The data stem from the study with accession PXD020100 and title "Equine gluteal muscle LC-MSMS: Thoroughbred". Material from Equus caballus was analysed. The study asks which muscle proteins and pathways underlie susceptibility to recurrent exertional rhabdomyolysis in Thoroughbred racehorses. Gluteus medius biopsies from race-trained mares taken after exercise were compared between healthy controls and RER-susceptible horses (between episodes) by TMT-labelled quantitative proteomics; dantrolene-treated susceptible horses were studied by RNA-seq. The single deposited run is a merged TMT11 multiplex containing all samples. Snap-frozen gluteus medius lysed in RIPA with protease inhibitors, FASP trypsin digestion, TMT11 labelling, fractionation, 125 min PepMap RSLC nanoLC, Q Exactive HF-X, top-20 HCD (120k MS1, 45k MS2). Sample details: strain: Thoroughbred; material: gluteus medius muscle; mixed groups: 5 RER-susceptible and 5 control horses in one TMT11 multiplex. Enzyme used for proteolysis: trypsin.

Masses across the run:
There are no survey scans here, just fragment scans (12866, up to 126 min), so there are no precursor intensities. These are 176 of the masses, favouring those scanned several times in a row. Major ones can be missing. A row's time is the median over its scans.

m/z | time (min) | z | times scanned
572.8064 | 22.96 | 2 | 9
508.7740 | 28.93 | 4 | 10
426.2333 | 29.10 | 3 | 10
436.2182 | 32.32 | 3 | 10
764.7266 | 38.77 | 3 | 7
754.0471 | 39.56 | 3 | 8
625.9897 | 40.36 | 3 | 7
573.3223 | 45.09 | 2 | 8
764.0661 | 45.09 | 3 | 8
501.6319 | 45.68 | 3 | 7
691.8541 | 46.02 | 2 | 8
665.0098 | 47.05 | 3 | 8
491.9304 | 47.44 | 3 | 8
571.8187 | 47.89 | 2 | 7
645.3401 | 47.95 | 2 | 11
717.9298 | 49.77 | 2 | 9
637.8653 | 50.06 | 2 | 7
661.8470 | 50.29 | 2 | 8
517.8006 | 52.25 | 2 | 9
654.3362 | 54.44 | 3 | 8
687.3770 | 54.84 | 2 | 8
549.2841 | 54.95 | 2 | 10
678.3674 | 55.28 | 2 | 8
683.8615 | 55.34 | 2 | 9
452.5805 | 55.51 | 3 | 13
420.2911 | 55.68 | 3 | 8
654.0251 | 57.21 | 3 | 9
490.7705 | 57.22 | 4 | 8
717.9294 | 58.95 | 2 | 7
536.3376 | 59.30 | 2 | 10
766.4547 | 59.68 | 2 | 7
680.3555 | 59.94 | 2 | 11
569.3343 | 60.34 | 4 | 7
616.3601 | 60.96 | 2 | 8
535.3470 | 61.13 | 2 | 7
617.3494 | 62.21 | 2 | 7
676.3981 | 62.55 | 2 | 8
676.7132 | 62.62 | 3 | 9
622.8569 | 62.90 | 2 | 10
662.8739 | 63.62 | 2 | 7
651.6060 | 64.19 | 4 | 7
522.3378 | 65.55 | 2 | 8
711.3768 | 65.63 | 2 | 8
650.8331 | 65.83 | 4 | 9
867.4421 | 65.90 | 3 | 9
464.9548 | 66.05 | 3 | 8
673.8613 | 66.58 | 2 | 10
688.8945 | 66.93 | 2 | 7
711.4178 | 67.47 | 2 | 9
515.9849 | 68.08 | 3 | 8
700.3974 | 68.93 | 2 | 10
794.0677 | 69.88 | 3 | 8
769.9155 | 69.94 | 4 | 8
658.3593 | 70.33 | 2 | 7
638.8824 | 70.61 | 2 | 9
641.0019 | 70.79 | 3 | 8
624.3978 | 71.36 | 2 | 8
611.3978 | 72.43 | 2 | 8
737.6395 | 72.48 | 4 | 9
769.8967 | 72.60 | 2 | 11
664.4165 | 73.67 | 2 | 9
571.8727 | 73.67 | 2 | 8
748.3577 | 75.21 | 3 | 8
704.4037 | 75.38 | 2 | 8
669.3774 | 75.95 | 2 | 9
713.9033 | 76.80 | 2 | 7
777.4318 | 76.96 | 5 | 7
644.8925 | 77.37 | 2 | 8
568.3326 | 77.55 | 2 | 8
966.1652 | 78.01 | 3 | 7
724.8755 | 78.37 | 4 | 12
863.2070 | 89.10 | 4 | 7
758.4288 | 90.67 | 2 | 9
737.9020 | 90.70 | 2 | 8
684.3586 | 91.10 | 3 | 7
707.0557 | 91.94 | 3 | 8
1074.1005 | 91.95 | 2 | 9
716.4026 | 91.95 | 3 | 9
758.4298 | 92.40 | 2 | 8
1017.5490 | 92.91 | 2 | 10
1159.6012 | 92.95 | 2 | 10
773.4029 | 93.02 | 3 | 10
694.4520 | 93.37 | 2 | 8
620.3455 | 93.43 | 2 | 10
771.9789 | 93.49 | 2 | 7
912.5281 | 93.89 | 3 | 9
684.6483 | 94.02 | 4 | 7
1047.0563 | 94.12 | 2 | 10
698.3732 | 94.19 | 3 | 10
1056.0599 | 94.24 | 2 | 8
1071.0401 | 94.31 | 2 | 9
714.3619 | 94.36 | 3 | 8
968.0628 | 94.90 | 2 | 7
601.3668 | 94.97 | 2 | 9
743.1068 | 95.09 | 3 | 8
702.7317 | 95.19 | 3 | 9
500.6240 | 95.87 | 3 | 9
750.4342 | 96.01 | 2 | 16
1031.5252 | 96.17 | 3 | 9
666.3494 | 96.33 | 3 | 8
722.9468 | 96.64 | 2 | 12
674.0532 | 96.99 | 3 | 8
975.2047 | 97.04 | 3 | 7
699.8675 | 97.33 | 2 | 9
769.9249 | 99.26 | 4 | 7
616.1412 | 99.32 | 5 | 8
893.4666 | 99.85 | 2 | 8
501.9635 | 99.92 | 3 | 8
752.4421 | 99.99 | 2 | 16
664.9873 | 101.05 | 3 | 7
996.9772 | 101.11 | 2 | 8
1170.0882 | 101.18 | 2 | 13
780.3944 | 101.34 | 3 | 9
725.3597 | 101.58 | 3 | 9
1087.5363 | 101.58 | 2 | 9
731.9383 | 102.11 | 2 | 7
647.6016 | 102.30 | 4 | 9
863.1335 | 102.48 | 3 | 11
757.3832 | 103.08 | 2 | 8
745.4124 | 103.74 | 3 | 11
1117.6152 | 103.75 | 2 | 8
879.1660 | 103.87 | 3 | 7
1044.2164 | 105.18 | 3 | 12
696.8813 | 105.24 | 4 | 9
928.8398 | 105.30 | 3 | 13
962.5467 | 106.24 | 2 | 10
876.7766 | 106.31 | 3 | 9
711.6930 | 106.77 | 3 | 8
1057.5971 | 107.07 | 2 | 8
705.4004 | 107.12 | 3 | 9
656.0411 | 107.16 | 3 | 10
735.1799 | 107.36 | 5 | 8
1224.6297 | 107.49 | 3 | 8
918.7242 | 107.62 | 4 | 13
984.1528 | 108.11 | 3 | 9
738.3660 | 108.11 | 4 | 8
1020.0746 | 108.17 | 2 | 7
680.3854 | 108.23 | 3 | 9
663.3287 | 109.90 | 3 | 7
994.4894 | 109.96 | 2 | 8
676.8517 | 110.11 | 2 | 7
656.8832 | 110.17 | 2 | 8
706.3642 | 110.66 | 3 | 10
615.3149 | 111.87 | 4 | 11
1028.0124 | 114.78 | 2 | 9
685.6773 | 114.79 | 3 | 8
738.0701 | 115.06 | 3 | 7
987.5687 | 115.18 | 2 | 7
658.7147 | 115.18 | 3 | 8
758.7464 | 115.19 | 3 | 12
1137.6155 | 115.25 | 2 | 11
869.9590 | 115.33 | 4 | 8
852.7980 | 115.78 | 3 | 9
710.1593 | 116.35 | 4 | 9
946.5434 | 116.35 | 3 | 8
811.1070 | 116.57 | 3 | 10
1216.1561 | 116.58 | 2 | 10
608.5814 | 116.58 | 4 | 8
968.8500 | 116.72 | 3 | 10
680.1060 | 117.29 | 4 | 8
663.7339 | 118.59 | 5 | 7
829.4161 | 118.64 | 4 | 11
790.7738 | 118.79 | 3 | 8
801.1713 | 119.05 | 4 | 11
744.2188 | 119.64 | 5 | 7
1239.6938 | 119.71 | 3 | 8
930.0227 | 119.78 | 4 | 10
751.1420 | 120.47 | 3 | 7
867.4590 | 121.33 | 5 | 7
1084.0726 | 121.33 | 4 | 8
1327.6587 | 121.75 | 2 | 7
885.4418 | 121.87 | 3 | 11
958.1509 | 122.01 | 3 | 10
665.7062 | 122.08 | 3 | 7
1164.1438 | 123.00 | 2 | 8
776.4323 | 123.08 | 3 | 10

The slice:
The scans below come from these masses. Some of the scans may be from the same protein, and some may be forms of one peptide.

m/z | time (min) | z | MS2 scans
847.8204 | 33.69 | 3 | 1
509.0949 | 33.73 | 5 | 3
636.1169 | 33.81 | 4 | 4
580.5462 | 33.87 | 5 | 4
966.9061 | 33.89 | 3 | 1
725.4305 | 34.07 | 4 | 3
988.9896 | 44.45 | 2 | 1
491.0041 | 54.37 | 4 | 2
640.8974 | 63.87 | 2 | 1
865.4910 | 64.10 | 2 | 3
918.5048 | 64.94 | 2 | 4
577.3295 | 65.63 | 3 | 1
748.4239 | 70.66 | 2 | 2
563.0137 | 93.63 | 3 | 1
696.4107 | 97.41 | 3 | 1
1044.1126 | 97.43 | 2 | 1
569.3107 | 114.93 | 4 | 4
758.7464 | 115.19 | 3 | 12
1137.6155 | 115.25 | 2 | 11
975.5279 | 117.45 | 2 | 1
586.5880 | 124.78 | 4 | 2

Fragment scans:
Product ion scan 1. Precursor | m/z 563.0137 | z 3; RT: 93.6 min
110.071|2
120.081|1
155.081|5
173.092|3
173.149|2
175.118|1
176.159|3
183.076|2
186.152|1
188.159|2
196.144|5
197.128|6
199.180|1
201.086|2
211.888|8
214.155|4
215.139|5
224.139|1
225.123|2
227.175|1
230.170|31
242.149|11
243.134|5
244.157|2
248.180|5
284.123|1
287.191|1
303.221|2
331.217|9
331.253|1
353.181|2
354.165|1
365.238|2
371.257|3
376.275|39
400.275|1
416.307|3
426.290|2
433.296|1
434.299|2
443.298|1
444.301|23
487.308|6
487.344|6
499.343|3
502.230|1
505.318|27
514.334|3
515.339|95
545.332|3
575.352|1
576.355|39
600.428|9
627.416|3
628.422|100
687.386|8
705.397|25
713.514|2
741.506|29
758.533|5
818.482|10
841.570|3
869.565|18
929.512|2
Rank 1: [+229.1629]-TLAILQIEAEK[+229.1629] (0.99)
Fragment annotation: EA-CO internal 173.092 | EA-H2O internal 183.076 | IL-CO internal 199.180 | EA internal 201.086 | LQ-CO internal 214.155 | IE-CO internal 215.139 | IE-H2O internal 225.123 | IL internal 227.175 | intact tag 230.170 | LQ internal 242.149 | IE internal 243.134 | y(2)-H2O++ 244.157 | a(1) 303.221 | b(1) 331.217 | y(1) 376.275 | a(2) 416.307 | b(2)-H2O 426.290 | b(2) 444.301 | y(2)-H2O 487.308 | a(3) 487.344 | y(2) 505.318 | b(3) 515.339 | y(3) 576.355 | a(4) 600.428 | b(4) 628.422 | y(4)-H2O 687.386 | y(4) 705.397 | a(5) 713.514 | b(5) 741.506 | y(5) 818.482 | a(6) 841.570 | b(6) 869.565 | y(6)-NH3 929.512

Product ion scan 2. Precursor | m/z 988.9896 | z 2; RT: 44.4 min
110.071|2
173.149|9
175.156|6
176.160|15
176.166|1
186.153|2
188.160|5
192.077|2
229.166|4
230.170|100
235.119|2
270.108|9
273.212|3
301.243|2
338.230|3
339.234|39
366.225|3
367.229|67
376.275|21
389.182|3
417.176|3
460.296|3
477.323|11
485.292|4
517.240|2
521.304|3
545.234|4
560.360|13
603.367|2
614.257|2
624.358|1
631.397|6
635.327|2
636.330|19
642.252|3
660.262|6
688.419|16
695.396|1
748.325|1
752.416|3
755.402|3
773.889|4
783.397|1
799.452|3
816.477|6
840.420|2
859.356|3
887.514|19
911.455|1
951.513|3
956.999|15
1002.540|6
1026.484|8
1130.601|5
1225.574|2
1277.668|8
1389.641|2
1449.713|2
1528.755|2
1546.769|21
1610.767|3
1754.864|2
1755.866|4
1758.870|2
Rank 1: [+229.1629]-HPGDFGADAQGAM[+15.9949]TK[+229.1629] (0.99)
Fragment annotation: Imm-H 110.071 | intact tag 230.170 | PGD internal 270.108 | a(1) 339.234 | b(1) 367.229 | y(1) 376.275 | PGDF internal 417.176 | y(2)-NH3 460.296 | y(2) 477.323 | b(3) 521.304 | PGDFGA internal 545.234 | y(3)-CH4SO 560.360 | y(3) 624.358 | y(4)-CH4SO 631.397 | b(4) 636.330 | y(5)-CH4SO 688.419 | y(4) 695.396 | y(5) 752.416 | a(5) 755.402 | b(5) 783.397 | y(6)-CH4SO 816.477 | b(6) 840.420 | y(7)-CH4SO 887.514 | b(7) 911.455 | y(7) 951.513 | p-CH4SO++ 956.999 | y(8)-CH4SO 1002.540 | b(8) 1026.484 | y(10)-CH4SO 1130.601 | b(10) 1225.574 | y(11)-CH4SO 1277.668 | y(13)-CH4SO 1449.713 | y(14)-CH4SO 1546.769 | y(14) 1610.767

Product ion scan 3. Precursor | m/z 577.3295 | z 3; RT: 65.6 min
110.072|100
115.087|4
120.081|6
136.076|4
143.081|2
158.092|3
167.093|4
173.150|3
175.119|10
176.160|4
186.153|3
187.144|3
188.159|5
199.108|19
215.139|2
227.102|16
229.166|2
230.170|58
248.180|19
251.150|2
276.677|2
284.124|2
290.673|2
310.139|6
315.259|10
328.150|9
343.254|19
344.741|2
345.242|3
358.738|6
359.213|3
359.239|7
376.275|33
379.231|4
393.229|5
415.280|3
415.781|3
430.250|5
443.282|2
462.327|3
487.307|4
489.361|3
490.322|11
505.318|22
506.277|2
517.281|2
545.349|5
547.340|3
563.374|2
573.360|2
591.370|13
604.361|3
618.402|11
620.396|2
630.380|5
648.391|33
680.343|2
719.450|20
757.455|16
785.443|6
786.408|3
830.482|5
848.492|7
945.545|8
Rank 1: [+229.1629]-LFTGHPETLEK[+229.1629] (0.99)
Fragment annotation: Imm-H 110.072 | Imm-F 120.081 | TL-CO internal 187.144 | PE-CO internal 199.108 | TL internal 215.139 | PE internal 227.102 | intact tag 230.170 | PET-H2O internal 310.139 | a(1) 315.259 | PET internal 328.150 | b(1) 343.254 | y(1) 376.275 | b(5)++ 393.229 | a(2) 462.327 | y(2)-H2O 487.307 | b(2) 490.322 | y(2) 505.318 | b(7)++ 506.277 | a(3) 563.374 | b(3)-H2O 573.360 | b(3) 591.370 | y(3) 618.402 | a(4) 620.396 | b(4)-H2O 630.380 | b(4) 648.391 | y(4) 719.450 | a(5) 757.455 | b(5) 785.443 | y(5)-H2O 830.482 | y(5) 848.492 | y(6) 945.545

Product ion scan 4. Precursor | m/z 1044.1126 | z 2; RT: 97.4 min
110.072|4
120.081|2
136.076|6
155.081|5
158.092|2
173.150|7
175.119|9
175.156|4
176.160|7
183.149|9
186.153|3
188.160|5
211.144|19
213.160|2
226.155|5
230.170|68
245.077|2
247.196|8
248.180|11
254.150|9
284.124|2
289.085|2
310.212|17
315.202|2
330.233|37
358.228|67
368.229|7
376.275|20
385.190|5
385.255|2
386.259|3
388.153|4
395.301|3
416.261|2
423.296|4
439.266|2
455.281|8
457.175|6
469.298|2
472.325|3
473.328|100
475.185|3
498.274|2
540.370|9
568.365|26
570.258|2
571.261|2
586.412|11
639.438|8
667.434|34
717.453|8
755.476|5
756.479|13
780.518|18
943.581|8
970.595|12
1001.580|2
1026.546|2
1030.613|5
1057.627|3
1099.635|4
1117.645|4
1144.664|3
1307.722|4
Rank 1: [+229.1629]-QPLVIYSSPGVMLPK[+229.1629] (0.99)
Fragment annotation: Imm-Y 136.076 | PG internal 155.081 | PL-CO internal 183.149 | PL internal 211.144 | LV internal 213.160 | intact tag 230.170 | PGV internal 254.150 | PLV internal 310.212 | a(1) 330.233 | b(1) 358.228 | y(1) 376.275 | PGVM internal 385.190 | PLVI internal 423.296 | b(2) 455.281 | y(2) 473.328 | PGVML internal 498.274 | a(3) 540.370 | b(3) 568.365 | y(3) 586.412 | a(4) 639.438 | b(4) 667.434 | y(4) 717.453 | b(5) 780.518 | b(6) 943.581 | y(7) 970.595 | b(7) 1030.613 | y(8) 1057.627 | b(8)-H2O 1099.635 | b(8) 1117.645 | y(9) 1144.664 | y(10) 1307.722

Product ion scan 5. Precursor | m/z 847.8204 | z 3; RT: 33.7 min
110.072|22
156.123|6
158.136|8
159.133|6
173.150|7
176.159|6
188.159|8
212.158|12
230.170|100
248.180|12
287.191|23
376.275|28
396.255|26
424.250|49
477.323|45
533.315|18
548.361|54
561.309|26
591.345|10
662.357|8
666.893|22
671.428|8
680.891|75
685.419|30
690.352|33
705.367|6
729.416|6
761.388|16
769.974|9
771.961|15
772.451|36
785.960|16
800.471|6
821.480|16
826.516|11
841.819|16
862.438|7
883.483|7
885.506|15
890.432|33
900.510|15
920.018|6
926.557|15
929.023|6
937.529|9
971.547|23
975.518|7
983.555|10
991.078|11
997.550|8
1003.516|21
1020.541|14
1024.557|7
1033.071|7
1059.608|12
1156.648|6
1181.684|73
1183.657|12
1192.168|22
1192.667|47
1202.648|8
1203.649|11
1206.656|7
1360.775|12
Rank 1: [+229.1629]-GHHEAELK[+229.1629]PLAQSHATK[+229.1629] (0.99)
Fragment annotation: Imm-H 110.072 | intact tag 230.170 | b(1) 287.191 | y(1) 376.275 | a(2) 396.255 | b(2) 424.250 | y(2) 477.323 | a(3) 533.315 | y(3) 548.361 | b(3) 561.309 | y(9)++ 591.345 | a(4) 662.357 | AELK[+229.1629] internal 671.428 | b(8)++ 680.891 | y(4) 685.419 | b(4) 690.352 | b(9)++ 729.416 | b(5) 761.388 | y(10)++ 769.974 | y(5) 772.451 | b(10)++ 785.960 | b(11)++ 821.480 | y(11)++ 826.516 | p-H2O+++ 841.819 | a(6) 862.438 | y(6)-NH3 883.483 | b(12)++ 885.506 | b(6) 890.432 | y(6) 900.510 | b(13)-H2O++ 920.018 | y(13)++ 926.557 | b(13)++ 929.023 | y(7) 971.547 | a(7) 975.518 | y(14)++ 991.078 | b(14)++ 997.550 | b(7) 1003.516 | b(15)-NH3++ 1024.557 | b(15)++ 1033.071 | y(15)++ 1059.608 | y(9) 1181.684 | b(8) 1360.775

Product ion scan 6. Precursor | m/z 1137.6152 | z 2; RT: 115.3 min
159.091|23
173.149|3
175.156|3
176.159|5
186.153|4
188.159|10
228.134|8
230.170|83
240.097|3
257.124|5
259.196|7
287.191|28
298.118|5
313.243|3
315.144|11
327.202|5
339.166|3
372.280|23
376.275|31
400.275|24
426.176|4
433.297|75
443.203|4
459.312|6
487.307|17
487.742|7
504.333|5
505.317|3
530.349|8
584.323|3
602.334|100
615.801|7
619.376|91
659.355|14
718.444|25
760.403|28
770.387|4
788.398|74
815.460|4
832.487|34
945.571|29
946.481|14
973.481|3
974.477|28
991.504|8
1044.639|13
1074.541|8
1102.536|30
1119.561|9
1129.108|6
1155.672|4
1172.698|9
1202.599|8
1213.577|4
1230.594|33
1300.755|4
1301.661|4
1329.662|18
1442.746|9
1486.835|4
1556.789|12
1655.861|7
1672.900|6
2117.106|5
Rank 1: [+229.1629]-GLSDGEWQQVLNVWGK[+229.1629] (0.99)
Fragment annotation: Imm-W 159.091 | QV internal 228.134 | intact tag 230.170 | QQ internal 257.124 | a(1) 259.196 | b(1) 287.191 | WQ internal 315.144 | VLN internal 327.202 | a(2) 372.280 | y(1) 376.275 | b(2) 400.275 | y(2) 433.297 | WQQ internal 443.203 | a(3) 459.312 | b(3) 487.307 | b(4)-H2O 584.323 | b(4) 602.334 | y(3) 619.376 | b(5) 659.355 | y(4) 718.444 | a(6) 760.403 | b(6)-H2O 770.387 | b(6) 788.398 | y(5)-NH3 815.460 | y(5) 832.487 | y(6) 945.571 | a(7) 946.481 | b(7) 974.477 | y(7) 1044.639 | a(8) 1074.541 | b(8) 1102.536 | p-NH3++ 1129.108 | y(8)-NH3 1155.672 | y(8) 1172.698 | a(9) 1202.599 | b(9)-NH3 1213.577 | b(9) 1230.594 | y(9) 1300.755 | a(10) 1301.661 | b(10) 1329.662 | b(11) 1442.746 | y(10) 1486.835 | b(12) 1556.789 | b(13) 1655.861 | y(12) 1672.900

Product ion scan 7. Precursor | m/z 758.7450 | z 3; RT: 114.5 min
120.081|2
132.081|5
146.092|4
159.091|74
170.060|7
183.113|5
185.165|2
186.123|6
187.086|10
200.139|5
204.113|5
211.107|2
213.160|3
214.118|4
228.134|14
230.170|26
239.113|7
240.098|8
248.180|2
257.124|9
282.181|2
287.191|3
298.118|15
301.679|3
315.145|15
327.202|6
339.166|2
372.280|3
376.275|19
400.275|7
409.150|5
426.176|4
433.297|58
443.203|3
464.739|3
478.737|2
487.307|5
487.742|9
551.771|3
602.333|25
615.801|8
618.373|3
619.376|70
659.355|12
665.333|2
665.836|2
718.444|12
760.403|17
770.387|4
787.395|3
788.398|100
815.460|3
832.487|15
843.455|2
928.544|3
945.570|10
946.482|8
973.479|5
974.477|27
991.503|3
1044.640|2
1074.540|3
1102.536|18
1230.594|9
Same neutral mass as scan 6, in a different charge state. Recurring here: that scan's b(9), y(1), y(2), y(3), y(4), y(5), y(6) and y(7).
Rank 1: [+229.1629]-GLSDGEWQQVLNVWGK[+229.1629] (0.99)
Fragment annotation: Imm-W 159.091 | VL-CO internal 185.165 | NV-CO internal 186.123 | QV-CO internal 200.139 | VL internal 213.160 | NV internal 214.118 | QV internal 228.134 | intact tag 230.170 | QQ internal 257.124 | b(1) 287.191 | y(3)-NH3++ 301.679 | WQ internal 315.145 | VLN internal 327.202 | a(2) 372.280 | y(1) 376.275 | b(2) 400.275 | y(2) 433.297 | WQQ internal 443.203 | b(3) 487.307 | b(4) 602.333 | y(3) 619.376 | b(5) 659.355 | y(4) 718.444 | a(6) 760.403 | b(6)-H2O 770.387 | b(6) 788.398 | y(5)-NH3 815.460 | y(5) 832.487 | y(6)-NH3 928.544 | y(6) 945.570 | a(7) 946.482 | b(7) 974.477 | y(7) 1044.640 | a(8) 1074.540 | b(8) 1102.536 | b(9) 1230.594

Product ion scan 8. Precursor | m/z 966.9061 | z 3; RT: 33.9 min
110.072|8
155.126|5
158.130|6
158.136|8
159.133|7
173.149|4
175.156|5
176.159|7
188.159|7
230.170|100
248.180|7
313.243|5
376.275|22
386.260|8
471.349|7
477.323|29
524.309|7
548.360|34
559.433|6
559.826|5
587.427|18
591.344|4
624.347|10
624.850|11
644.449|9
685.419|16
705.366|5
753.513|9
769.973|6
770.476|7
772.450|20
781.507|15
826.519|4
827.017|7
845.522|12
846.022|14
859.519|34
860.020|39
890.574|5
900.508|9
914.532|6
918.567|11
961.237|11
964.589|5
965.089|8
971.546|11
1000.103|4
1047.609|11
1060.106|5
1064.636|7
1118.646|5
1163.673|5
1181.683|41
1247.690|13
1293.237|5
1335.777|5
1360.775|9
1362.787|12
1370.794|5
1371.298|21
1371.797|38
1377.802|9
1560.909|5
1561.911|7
Against scan 5, the neutral mass is about 357.26 Da heavier. The peaks in common include that scan's y(4), y(5), y(6), y(7), y(9), y(9)++, y(10)++ and y(11)++. Shifted by that mass: that scan's b(1) to 644.449 (b(2) here), b(2) to 781.507 (b(3) here), b(3) to 918.567 (b(4) here), b(4) to 1047.609 (b(5) here), b(5) to 1118.646 (b(6) here).
Rank 1: [+229.1629]-K[+229.1629]GHHEAELK[+229.1629]PLAQSHATK[+229.1629] (0.99)
Fragment annotation: Imm-H 110.072 | intact tag 230.170 | y(1) 376.275 | LK[+229.1629] internal 471.349 | y(2) 477.323 | b(5)++ 524.309 | y(3) 548.360 | a(1) 559.433 | b(6)++ 559.826 | b(1) 587.427 | y(9)++ 591.344 | b(7)++ 624.347 | b(7)++ iso1 624.850 | b(2) 644.449 | y(4) 685.419 | a(3) 753.513 | y(10)++ 769.973 | y(10)++ iso1 770.476 | y(5) 772.450 | b(3) 781.507 | y(11)++ 826.519 | y(11)++ iso1 827.017 | b(9)++ 859.519 | b(9)++ iso1 860.020 | a(4) 890.574 | y(6) 900.508 | b(4) 918.567 | p-NH3+++ 961.237 | b(11)++ 964.589 | b(11)++ iso1 965.089 | y(7) 971.546 | b(12)++ 1000.103 | b(5) 1047.609 | b(6) 1118.646 | y(9)-H2O 1163.673 | y(9) 1181.683 | b(7) 1247.690 | b(8) 1360.775

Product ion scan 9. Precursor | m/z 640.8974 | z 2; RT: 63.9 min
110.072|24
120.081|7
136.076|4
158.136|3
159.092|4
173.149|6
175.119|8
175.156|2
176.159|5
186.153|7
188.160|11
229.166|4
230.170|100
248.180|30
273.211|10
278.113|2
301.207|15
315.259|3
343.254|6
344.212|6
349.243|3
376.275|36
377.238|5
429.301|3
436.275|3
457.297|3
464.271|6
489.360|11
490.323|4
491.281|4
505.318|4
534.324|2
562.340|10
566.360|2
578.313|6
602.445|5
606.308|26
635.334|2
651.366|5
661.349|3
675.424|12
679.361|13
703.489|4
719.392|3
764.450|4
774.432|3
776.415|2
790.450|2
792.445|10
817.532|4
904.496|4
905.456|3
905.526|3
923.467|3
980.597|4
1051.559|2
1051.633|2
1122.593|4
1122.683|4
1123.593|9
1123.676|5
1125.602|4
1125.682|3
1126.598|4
Rank 1: [+229.1629]-AYNTLIK[+229.1629] (0.99)
Fragment annotation: Imm-Y 136.076 | intact tag 230.170 | a(1) 273.211 | b(1) 301.207 | y(1) 376.275 | a(2) 436.275 | b(2) 464.271 | y(2) 489.360 | b(3) 578.313 | y(3) 602.445 | a(4) 651.366 | b(4)-H2O 661.349 | b(4) 679.361 | y(4) 703.489 | a(5) 764.450 | b(5)-H2O 774.432 | b(5) 792.445 | y(5) 817.532 | b(6) 905.526 | y(6) 980.597
Looks chimeric with: [+229.1629]-FNDLGEK[+229.1629]/2 at m/z 640.86, with b(2) 491.281 | y(2) 505.318 | y(3) 562.340 | b(3) 606.308 | y(4) 675.424 | b(4) 719.392 | b(5) 776.415 | y(5) 790.450 | y(6) 904.496 | b(6) 905.456

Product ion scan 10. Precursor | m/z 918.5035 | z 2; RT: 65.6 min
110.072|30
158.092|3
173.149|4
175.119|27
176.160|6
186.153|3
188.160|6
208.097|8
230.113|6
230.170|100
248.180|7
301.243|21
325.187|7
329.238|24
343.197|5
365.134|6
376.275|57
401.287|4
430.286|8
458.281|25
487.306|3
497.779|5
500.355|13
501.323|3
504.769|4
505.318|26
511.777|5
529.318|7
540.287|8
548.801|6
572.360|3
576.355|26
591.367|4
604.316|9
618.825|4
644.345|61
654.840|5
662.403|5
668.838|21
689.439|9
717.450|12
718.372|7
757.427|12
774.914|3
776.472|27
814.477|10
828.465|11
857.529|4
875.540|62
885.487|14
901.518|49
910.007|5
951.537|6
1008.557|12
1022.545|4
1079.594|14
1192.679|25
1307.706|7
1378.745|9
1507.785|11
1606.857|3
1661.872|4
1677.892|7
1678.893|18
Rank 1: [+229.1629]-VEADIAGHGQEVLIR (0.99)
Fragment annotation: Imm-H 110.072 | y(1)-NH3 158.092 | y(1) 175.119 | intact tag 230.170 | a(1) 301.243 | b(1) 329.238 | y(3) 401.287 | a(2) 430.286 | b(2) 458.281 | y(4) 500.355 | a(3) 501.323 | b(8)++ 511.777 | b(3) 529.318 | b(9)++ 540.287 | b(10)++ 604.316 | b(4) 644.345 | b(11)++ 668.838 | b(12)++ 718.372 | b(5) 757.427 | b(13)++ 774.914 | y(7) 814.477 | b(6) 828.465 | b(7) 885.487 | p-NH3++ 910.007 | y(8) 951.537 | y(9) 1008.557 | b(8) 1022.545 | y(10) 1079.594 | y(11) 1192.679 | y(12) 1307.706 | y(13) 1378.745 | y(14) 1507.785

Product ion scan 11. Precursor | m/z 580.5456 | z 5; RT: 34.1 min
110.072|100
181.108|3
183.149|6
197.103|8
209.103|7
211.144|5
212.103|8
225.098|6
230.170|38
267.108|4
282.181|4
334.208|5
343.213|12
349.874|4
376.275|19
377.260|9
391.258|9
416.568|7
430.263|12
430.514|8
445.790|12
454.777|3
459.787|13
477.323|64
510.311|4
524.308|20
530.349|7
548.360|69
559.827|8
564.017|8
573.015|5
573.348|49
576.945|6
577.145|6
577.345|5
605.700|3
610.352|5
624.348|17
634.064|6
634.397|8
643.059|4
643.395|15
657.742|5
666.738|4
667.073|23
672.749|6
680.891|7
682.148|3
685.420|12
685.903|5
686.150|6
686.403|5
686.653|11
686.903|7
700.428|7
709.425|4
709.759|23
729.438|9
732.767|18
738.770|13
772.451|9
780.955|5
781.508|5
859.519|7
Same neutral mass as scan 8, in a different charge state and at about the same time. Recurring here: scan 8's b(6)++, b(7)++, b(9)++, y(1), y(2), y(3), y(4) and y(5).
Rank 1: [+229.1629]-K[+229.1629]GHHEAELK[+229.1629]PLAQSHATK[+229.1629] (0.99)
Fragment annotation: Imm-H 110.072 | HA-CO internal 181.108 | PL-CO internal 183.149 | SH-CO internal 197.103 | HA internal 209.103 | PL internal 211.144 | SH internal 225.098 | intact tag 230.170 | HE internal 267.108 | PLA internal 282.181 | y(4)-H2O++ 334.208 | y(4)++ 343.213 | b(5)+++ 349.874 | y(1) 376.275 | b(3)++ 391.258 | b(7)+++ 416.568 | b(4)++ 459.787 | y(2) 477.323 | b(5)++ 524.308 | y(3)-H2O 530.349 | y(3) 548.360 | b(6)++ 559.827 | b(9)+++ 573.348 | p-H2O^5 576.945 | p-NH3^5 577.145 | p-NH3^5 iso1 577.345 | b(10)+++ 605.700 | b(7)++ 624.348 | b(11)+++ 643.395 | b(12)+++ 667.073 | b(8)++ 680.891 | y(4) 685.420 | b(13)+++ 709.759 | b(14)+++ 738.770 | y(5) 772.451 | b(3) 781.508 | b(9)++ 859.519

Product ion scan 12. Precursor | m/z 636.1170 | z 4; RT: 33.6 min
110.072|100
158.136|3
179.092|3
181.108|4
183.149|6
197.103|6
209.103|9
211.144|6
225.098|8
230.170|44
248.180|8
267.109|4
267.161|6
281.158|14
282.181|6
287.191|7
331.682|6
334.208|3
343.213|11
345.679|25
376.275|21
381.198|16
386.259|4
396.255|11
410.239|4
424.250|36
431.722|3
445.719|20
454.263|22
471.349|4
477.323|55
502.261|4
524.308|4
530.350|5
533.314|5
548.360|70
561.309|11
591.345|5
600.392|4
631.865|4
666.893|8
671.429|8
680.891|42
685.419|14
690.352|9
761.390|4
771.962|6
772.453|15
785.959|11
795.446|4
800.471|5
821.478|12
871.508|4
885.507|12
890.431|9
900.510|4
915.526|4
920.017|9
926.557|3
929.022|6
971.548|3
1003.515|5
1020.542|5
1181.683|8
Same neutral mass as scan 5, at another charge and at about the same time. Recurring here: scan 5's y(3), y(4), y(5), y(6), y(7), y(9), y(9)++ and y(13)++.
Rank 1: [+229.1629]-GHHEAELK[+229.1629]PLAQSHATK[+229.1629] (0.99)
Fragment annotation: Imm-H 110.072 | HA-CO internal 181.108 | PL-CO internal 183.149 | SH-CO internal 197.103 | HA internal 209.103 | PL internal 211.144 | SH internal 225.098 | intact tag 230.170 | HE internal 267.109 | b(3)++ 281.158 | PLA internal 282.181 | b(1) 287.191 | y(4)-H2O++ 334.208 | y(4)++ 343.213 | b(4)++ 345.679 | y(1) 376.275 | b(5)++ 381.198 | a(2) 396.255 | PLAQ internal 410.239 | b(2) 424.250 | b(6)++ 445.719 | b(8)+++ 454.263 | LK[+229.1629] internal 471.349 | y(2) 477.323 | b(7)++ 502.261 | b(10)+++ 524.308 | y(3)-H2O 530.350 | a(3) 533.314 | y(3) 548.360 | b(3) 561.309 | y(9)++ 591.345 | ELK[+229.1629] internal 600.392 | p-NH3++++ 631.865 | AELK[+229.1629] internal 671.429 | b(8)++ 680.891 | y(4) 685.419 | b(4) 690.352 | b(5) 761.390 | y(5) 772.453 | b(10)++ 785.959 | b(11)++ 821.478 | b(12)++ 885.507 | b(6) 890.431 | y(6) 900.510 | b(13)-H2O++ 920.017 | y(13)++ 926.557 | b(13)++ 929.022 | y(7) 971.548 | b(7) 1003.515 | y(9) 1181.683

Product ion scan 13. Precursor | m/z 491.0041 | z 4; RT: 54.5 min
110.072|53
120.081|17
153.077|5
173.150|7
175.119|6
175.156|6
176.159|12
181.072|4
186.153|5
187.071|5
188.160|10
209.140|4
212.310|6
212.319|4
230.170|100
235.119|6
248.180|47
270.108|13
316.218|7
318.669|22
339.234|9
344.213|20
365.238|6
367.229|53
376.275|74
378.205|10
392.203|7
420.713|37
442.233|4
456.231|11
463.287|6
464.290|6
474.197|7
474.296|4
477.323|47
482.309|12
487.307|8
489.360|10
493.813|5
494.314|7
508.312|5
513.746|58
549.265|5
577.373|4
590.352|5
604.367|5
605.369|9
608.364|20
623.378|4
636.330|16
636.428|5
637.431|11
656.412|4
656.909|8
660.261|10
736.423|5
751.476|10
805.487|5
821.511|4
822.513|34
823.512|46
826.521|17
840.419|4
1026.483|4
Compared with scan 2, this peptide measures about 15.98 Da lighter. Recurring here: scan 2's b(1), b(4), b(6), b(8), y(1) and y(2). Moved by the same mass: that scan's y(5) to 736.423.
Rank 1: [+229.1629]-HPGDFGADAQGAMTK[+229.1629] (0.99)
Fragment annotation: Imm-H 110.072 | Imm-F 120.081 | AD internal 187.071 | intact tag 230.170 | PGD internal 270.108 | b(4)++ 318.669 | a(1) 339.234 | b(1) 367.229 | y(1) 376.275 | b(5)++ 392.203 | b(6)++ 420.713 | b(7)++ 456.231 | PGDFG internal 474.197 | y(2) 477.323 | b(8)++ 513.746 | b(9)++ 549.265 | y(3)-H2O 590.352 | y(3) 608.364 | b(4) 636.330 | y(5) 736.423 | b(6) 840.419 | b(8) 1026.483

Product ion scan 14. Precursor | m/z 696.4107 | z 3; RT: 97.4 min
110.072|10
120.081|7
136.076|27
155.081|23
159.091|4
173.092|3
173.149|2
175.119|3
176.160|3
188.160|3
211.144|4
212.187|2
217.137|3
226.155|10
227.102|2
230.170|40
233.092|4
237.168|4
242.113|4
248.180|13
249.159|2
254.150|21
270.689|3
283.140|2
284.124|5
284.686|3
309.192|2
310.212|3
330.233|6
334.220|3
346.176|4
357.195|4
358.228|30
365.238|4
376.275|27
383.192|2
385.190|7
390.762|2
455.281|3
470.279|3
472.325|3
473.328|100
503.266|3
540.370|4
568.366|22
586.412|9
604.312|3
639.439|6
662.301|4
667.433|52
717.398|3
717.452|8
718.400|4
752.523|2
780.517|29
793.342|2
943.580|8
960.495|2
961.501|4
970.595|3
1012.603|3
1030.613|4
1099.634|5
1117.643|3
Same neutral mass as scan 4, in a different charge state and at about the same time. The peaks in common include that scan's b(6), b(7), b(8), y(1), y(2), y(3), y(4) and y(7).
Rank 1: [+229.1629]-QPLVIYSSPGVMLPK[+229.1629] (0.99)
Fragment annotation: Imm-Y 136.076 | PG internal 155.081 | PL internal 211.144 | intact tag 230.170 | y(2)++ 237.168 | SPG internal 242.113 | PGV internal 254.150 | PLV internal 310.212 | a(1) 330.233 | b(1) 358.228 | y(1) 376.275 | PGVM internal 385.190 | b(2) 455.281 | y(2) 473.328 | a(3) 540.370 | b(3) 568.366 | y(3) 586.412 | a(4) 639.439 | b(4) 667.433 | y(4) 717.452 | a(5) 752.523 | b(5) 780.517 | b(6) 943.580 | y(7) 970.595 | b(7)-H2O 1012.603 | b(7) 1030.613 | b(8)-H2O 1099.634 | b(8) 1117.643

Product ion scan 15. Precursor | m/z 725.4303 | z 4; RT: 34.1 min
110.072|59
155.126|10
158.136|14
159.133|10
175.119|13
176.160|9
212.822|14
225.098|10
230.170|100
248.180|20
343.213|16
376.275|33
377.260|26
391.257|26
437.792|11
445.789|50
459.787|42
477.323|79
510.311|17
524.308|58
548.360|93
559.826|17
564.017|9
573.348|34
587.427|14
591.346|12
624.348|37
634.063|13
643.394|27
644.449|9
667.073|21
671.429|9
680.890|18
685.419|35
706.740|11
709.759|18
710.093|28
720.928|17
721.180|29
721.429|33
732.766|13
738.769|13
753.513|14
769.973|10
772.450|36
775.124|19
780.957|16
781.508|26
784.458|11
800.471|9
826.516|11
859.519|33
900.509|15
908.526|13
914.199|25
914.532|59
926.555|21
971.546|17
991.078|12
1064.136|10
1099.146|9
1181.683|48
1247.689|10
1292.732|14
The same neutral mass as scan 11, in a different charge state and at about the same time. The peaks in common include that scan's b(13)+++, b(14)+++, y(1), y(2), y(3), y(4), y(4)++ and y(5).
Rank 1: [+229.1629]-K[+229.1629]GHHEAELK[+229.1629]PLAQSHATK[+229.1629] (0.99)
Fragment annotation: Imm-H 110.072 | SH internal 225.098 | intact tag 230.170 | y(4)++ 343.213 | y(1) 376.275 | b(3)++ 391.257 | b(4)++ 459.787 | y(2) 477.323 | b(5)++ 524.308 | y(3) 548.360 | b(6)++ 559.826 | b(9)+++ 573.348 | b(1) 587.427 | y(9)++ 591.346 | b(7)++ 624.348 | b(11)+++ 643.394 | b(2) 644.449 | b(12)+++ 667.073 | AELK[+229.1629] internal 671.429 | b(8)++ 680.890 | y(4) 685.419 | y(15)+++ 706.740 | b(13)+++ 709.759 | b(13)+++ iso1 710.093 | p-H2O++++ 720.928 | p-NH3++++ 721.180 | p-NH3++++ iso1 721.429 | b(14)+++ 738.769 | a(3) 753.513 | y(10)++ 769.973 | y(5) 772.450 | b(3) 781.508 | b(15)+++ 784.458 | y(11)++ 826.516 | b(9)++ 859.519 | y(6) 900.509 | y(13)++ 926.555 | y(7) 971.546 | y(14)++ 991.078 | b(13)++ 1064.136 | b(14)-NH3++ 1099.146 | y(9) 1181.683 | b(7) 1247.689

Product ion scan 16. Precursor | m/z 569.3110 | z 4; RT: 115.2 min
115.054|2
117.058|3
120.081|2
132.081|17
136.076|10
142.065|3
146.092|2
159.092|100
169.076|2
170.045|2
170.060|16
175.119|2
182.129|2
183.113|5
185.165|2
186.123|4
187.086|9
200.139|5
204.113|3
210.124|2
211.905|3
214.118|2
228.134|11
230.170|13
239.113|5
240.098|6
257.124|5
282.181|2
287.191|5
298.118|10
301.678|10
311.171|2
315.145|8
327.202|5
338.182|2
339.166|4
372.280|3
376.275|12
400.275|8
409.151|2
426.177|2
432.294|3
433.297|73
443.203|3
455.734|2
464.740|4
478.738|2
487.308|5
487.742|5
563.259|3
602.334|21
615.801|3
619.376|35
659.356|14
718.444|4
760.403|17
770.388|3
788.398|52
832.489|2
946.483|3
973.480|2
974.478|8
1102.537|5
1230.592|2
The same neutral mass as scan 6, in a different charge state and at about the same time. Shared peaks include scan 6's b(7), b(8), b(9), y(1), y(2), y(3), y(4) and y(5).
Rank 1: [+229.1629]-GLSDGEWQQVLNVWGK[+229.1629] (0.99)
Fragment annotation: Imm-W 159.092 | NV-CO internal 186.123 | QV-CO internal 200.139 | NV internal 214.118 | QV internal 228.134 | intact tag 230.170 | QQ internal 257.124 | b(1) 287.191 | y(3)-NH3++ 301.678 | WQ internal 315.145 | VLN internal 327.202 | a(2) 372.280 | y(1) 376.275 | b(2) 400.275 | y(2) 433.297 | WQQ internal 443.203 | b(3) 487.308 | b(4) 602.334 | y(3) 619.376 | b(5) 659.356 | y(4) 718.444 | a(6) 760.403 | b(6)-H2O 770.388 | b(6) 788.398 | y(5) 832.489 | a(7) 946.483 | b(7) 974.478 | b(8) 1102.537 | b(9) 1230.592

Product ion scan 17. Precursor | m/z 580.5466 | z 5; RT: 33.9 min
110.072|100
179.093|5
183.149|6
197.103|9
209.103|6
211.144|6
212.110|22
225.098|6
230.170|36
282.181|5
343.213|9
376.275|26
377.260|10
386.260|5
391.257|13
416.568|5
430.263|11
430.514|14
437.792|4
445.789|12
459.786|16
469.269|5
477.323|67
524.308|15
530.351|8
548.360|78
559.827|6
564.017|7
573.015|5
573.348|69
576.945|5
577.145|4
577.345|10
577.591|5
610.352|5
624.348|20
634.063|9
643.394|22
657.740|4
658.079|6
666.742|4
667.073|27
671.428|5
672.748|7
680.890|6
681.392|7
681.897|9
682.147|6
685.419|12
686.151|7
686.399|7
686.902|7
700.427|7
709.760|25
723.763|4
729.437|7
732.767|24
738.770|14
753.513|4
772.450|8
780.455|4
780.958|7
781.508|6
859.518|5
The same neutral mass as scan 8, in a different charge state and at about the same time. Shared peaks include that scan's b(6)++, b(7)++, b(9)++, y(1), y(2), y(3), y(4) and y(5).
Rank 1: [+229.1629]-K[+229.1629]GHHEAELK[+229.1629]PLAQSHATK[+229.1629] (0.99)
Fragment annotation: Imm-H 110.072 | PL-CO internal 183.149 | SH-CO internal 197.103 | HA internal 209.103 | PL internal 211.144 | SH internal 225.098 | intact tag 230.170 | PLA internal 282.181 | y(4)++ 343.213 | y(1) 376.275 | b(3)++ 391.257 | b(7)+++ 416.568 | b(4)++ 459.786 | y(2) 477.323 | b(5)++ 524.308 | y(3)-H2O 530.351 | y(3) 548.360 | b(6)++ 559.827 | b(9)+++ 573.348 | p-H2O^5 576.945 | p-NH3^5 577.145 | p-NH3^5 iso1 577.345 | b(7)++ 624.348 | b(11)+++ 643.394 | b(12)+++ 667.073 | AELK[+229.1629] internal 671.428 | b(8)++ 680.890 | b(8)++ iso1 681.392 | b(8)++ iso2 681.897 | y(4) 685.419 | b(13)+++ 709.760 | b(14)+++ 738.770 | a(3) 753.513 | y(5) 772.450 | b(3) 781.508 | b(9)++ 859.518

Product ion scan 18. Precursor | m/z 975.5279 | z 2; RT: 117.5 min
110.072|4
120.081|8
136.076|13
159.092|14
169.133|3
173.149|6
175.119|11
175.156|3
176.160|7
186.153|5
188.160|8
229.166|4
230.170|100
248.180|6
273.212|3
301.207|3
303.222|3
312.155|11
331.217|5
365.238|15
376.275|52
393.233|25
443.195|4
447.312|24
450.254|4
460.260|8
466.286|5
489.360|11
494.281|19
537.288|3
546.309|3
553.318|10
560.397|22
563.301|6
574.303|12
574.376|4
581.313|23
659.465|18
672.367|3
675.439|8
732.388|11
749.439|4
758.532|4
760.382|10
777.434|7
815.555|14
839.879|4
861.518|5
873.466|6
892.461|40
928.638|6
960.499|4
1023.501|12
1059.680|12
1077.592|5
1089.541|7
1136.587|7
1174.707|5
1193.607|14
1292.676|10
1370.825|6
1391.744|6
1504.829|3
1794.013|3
Rank 1: [+229.1629]-TENWLSEWWLK[+229.1629] (0.99)
Fragment annotation: Imm-W 159.092 | intact tag 230.170 | a(1) 303.222 | b(1) 331.217 | y(1) 376.275 | b(2) 460.260 | y(2) 489.360 | a(3) 546.309 | b(3) 574.303 | y(3) 675.439 | a(4) 732.388 | b(4) 760.382 | y(4) 861.518 | b(5) 873.466 | b(6) 960.499 | y(6) 1077.592 | b(7) 1089.541
Looks chimeric with: [+229.1629]-YTSPVDMLGVVLAK[+229.1629]/2 at m/z 976.07, with y(2) 447.312 | b(2) 494.281 | y(3) 560.397 | b(3) 581.313 | y(4) 659.465 | y(5) 758.532 | b(5) 777.434 | y(6) 815.555 | b(6) 892.461 | y(7) 928.638 | b(7) 1023.501 | y(8) 1059.680 | b(8) 1136.587 | y(9) 1174.707 | b(9) 1193.607 | b(10) 1292.676 | y(11) 1370.825 | b(11) 1391.744 | b(12) 1504.829

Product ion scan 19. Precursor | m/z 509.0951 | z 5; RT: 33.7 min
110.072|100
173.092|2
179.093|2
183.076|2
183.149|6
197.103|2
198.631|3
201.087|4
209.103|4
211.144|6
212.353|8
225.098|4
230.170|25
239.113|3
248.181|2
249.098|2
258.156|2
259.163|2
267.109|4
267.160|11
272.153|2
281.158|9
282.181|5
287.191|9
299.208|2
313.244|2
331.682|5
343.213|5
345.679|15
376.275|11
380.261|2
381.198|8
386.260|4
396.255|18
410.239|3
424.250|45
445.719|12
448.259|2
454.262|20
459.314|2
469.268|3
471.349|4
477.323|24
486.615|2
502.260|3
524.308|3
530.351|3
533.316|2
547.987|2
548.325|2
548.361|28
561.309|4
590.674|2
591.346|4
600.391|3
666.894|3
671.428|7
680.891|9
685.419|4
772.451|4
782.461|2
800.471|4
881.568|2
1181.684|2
The same neutral mass as scan 12, in a different charge state and at about the same time. Recurring here: scan 12's y(1), y(2), y(3), y(4), y(4)++, y(5), y(9) and y(9)++.
Rank 1: [+229.1629]-GHHEAELK[+229.1629]PLAQSHATK[+229.1629] (0.99)
Fragment annotation: Imm-H 110.072 | AT internal 173.092 | EA-H2O internal 183.076 | PL-CO internal 183.149 | SH-CO internal 197.103 | EA internal 201.087 | HA internal 209.103 | PL internal 211.144 | SH internal 225.098 | intact tag 230.170 | HE-CO internal 239.113 | HE-H2O internal 249.098 | y(5)+++ 258.156 | HE internal 267.109 | b(3)-H2O++ 272.153 | b(3)++ 281.158 | PLA internal 282.181 | b(1) 287.191 | y(4)++ 343.213 | b(4)++ 345.679 | y(1) 376.275 | b(5)++ 381.198 | a(2) 396.255 | PLAQ internal 410.239 | b(2) 424.250 | b(6)++ 445.719 | b(8)+++ 454.262 | y(2)-H2O 459.314 | LK[+229.1629] internal 471.349 | y(2) 477.323 | b(9)+++ 486.615 | b(7)++ 502.260 | b(10)+++ 524.308 | y(3)-H2O 530.351 | a(3) 533.316 | b(11)+++ 547.987 | b(11)+++ iso1 548.325 | y(3) 548.361 | b(3) 561.309 | b(12)+++ 590.674 | y(9)++ 591.346 | ELK[+229.1629] internal 600.391 | AELK[+229.1629] internal 671.428 | b(8)++ 680.891 | y(4) 685.419 | y(5) 772.451 | y(9) 1181.684

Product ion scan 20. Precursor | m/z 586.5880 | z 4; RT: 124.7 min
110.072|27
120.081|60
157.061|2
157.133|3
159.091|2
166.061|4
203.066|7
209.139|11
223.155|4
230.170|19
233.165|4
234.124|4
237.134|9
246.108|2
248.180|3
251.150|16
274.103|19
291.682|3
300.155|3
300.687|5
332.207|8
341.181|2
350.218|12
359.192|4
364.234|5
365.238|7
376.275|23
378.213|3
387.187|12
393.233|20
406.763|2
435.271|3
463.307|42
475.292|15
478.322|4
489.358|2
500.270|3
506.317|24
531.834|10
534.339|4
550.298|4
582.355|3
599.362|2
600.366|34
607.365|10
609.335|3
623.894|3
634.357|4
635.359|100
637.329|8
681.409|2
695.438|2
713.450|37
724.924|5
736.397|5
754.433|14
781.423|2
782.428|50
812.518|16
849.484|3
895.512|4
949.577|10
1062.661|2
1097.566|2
Rank 1: [+229.1629]-YLEFISDAIIHVLHSK[+229.1629] (0.99)
Fragment annotation: Imm-H 110.072 | Imm-F 120.081 | SD internal 203.066 | HV-CO internal 209.139 | y(2)-H2O++ 223.155 | intact tag 230.170 | HV internal 237.134 | IH internal 251.150 | SDA internal 274.103 | y(3)-H2O++ 291.682 | DAI internal 300.155 | y(3)++ 300.687 | IHV internal 350.218 | IIH internal 364.234 | a(1) 365.238 | y(1) 376.275 | ISDA internal 387.187 | b(1) 393.233 | y(5)++ 406.763 | AIIH internal 435.271 | y(2) 463.307 | y(6)++ 475.292 | a(2) 478.322 | b(2) 506.317 | y(7)++ 531.834 | y(3)-H2O 582.355 | y(3) 600.366 | a(3) 607.365 | y(9)++ 623.894 | b(3) 635.359 | y(10)++ 681.409 | y(4)-H2O 695.438 | y(4) 713.450 | y(11)++ 724.924 | a(4) 754.433 | b(4) 782.428 | y(5) 812.518 | b(5) 895.512 | y(6) 949.577 | y(7) 1062.661 | b(7) 1097.566

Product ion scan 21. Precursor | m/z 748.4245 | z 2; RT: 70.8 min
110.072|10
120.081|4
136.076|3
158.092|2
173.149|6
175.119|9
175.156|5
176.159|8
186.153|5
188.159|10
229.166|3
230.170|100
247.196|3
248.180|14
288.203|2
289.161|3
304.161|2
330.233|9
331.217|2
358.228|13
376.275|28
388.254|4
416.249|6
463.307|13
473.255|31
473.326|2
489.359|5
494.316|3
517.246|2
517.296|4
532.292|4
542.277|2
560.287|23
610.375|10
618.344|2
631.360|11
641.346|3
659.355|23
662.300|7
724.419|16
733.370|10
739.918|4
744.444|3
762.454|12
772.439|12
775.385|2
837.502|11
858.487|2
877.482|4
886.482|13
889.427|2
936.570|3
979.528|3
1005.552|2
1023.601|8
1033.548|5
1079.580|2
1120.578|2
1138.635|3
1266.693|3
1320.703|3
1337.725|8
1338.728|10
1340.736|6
Rank 1: [+229.1629]-QDSVINFSK[+229.1629] (0.99)
Fragment annotation: Imm-F 120.081 | intact tag 230.170 | a(1) 330.233 | b(1) 358.228 | y(1) 376.275 | y(2) 463.307 | b(2) 473.255 | a(3) 532.292 | b(3)-H2O 542.277 | b(3) 560.287 | y(3) 610.375 | a(4) 631.360 | b(4)-H2O 641.346 | b(4) 659.355 | y(4) 724.419 | p-NH3++ 739.918 | a(5) 744.444 | b(5) 772.439 | y(5) 837.502 | a(6) 858.487 | b(6) 886.482 | y(6) 936.570 | a(7) 1005.552 | y(7) 1023.601 | b(7) 1033.548 | b(8) 1120.578 | y(8) 1138.635

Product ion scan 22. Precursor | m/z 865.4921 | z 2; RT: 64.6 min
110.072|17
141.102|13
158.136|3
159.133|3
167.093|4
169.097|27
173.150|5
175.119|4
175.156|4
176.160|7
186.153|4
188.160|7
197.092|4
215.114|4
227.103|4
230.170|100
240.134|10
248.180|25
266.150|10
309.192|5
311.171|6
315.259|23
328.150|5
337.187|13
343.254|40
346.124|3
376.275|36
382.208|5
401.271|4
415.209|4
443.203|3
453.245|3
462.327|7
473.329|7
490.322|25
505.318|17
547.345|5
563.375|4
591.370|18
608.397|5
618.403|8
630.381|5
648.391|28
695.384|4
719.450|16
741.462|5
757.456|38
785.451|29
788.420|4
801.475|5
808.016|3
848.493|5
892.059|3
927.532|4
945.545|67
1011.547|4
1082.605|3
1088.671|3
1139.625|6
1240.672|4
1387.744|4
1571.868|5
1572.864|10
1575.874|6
The same neutral mass as scan 3, at another charge. Recurring here: that scan's b(4), b(5), y(1), y(2), y(3), y(4), y(5) and y(6).
Rank 1: [+229.1629]-LFTGHPETLEK[+229.1629] (0.99)
Fragment annotation: Imm-H 110.072 | PE internal 227.103 | intact tag 230.170 | a(1) 315.259 | PET internal 328.150 | b(1) 343.254 | y(1) 376.275 | FTGH internal 443.203 | a(2) 462.327 | b(2) 490.322 | y(2) 505.318 | a(3) 563.375 | b(3) 591.370 | y(3) 618.403 | b(4)-H2O 630.381 | b(4) 648.391 | y(4) 719.450 | a(5) 757.456 | b(5) 785.451 | y(5) 848.493 | y(6)-H2O 927.532 | y(6) 945.545 | b(7) 1011.547 | y(7) 1082.605 | y(8) 1139.625 | y(9) 1240.672 | y(10) 1387.744

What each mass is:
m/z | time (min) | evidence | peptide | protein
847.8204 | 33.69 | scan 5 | [+229.1629]-GHHEAELK[+229.1629]PLAQSHATK[+229.1629] | MB
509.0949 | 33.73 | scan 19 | [+229.1629]-GHHEAELK[+229.1629]PLAQSHATK[+229.1629] | MB
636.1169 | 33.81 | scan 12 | [+229.1629]-GHHEAELK[+229.1629]PLAQSHATK[+229.1629] | MB
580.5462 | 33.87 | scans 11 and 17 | [+229.1629]-K[+229.1629]GHHEAELK[+229.1629]PLAQSHATK[+229.1629] | MB
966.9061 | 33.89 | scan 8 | [+229.1629]-K[+229.1629]GHHEAELK[+229.1629]PLAQSHATK[+229.1629] | MB
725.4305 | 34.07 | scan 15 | [+229.1629]-K[+229.1629]GHHEAELK[+229.1629]PLAQSHATK[+229.1629] | MB
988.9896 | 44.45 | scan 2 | [+229.1629]-HPGDFGADAQGAM[+15.9949]TK[+229.1629] | MB
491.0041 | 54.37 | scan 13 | [+229.1629]-HPGDFGADAQGAMTK[+229.1629] | MB
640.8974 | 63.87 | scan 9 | [+229.1629]-AYNTLIK[+229.1629] | CRAT
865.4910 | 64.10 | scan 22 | [+229.1629]-LFTGHPETLEK[+229.1629] | MB
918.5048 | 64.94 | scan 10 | [+229.1629]-VEADIAGHGQEVLIR | MB
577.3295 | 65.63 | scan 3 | [+229.1629]-LFTGHPETLEK[+229.1629] | MB
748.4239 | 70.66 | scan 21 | [+229.1629]-QDSVINFSK[+229.1629] | CRAT
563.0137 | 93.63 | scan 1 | [+229.1629]-TLAILQIEAEK[+229.1629] | NDUFB5
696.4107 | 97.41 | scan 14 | [+229.1629]-QPLVIYSSPGVMLPK[+229.1629] | CRAT
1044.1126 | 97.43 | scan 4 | [+229.1629]-QPLVIYSSPGVMLPK[+229.1629] | CRAT
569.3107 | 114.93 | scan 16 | [+229.1629]-GLSDGEWQQVLNVWGK[+229.1629] | MB
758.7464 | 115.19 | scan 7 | [+229.1629]-GLSDGEWQQVLNVWGK[+229.1629] | MB
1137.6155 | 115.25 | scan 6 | [+229.1629]-GLSDGEWQQVLNVWGK[+229.1629] | MB
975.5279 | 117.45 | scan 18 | [+229.1629]-TENWLSEWWLK[+229.1629] | CRAT
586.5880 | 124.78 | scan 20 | [+229.1629]-YLEFISDAIIHVLHSK[+229.1629] | MB

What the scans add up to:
- Scans 2, 3, 5, 6, 7, 8, 10, 11, 12, 13, 15, 16, 17, 19, 20 and 22: 7 peptides of Myoglobin (MB, P68082). These scans cover residues 2-43, 80-97 and 104-134 of its 154 residues.
- Scans 4, 9, 14, 18 and 21: 4 peptides of Carnitine O-acetyltransferase (CRAT, A0A3Q2HIU6). These scans cover residues 96-106, 114-128, 189-197 and 264-270 of its 628 residues.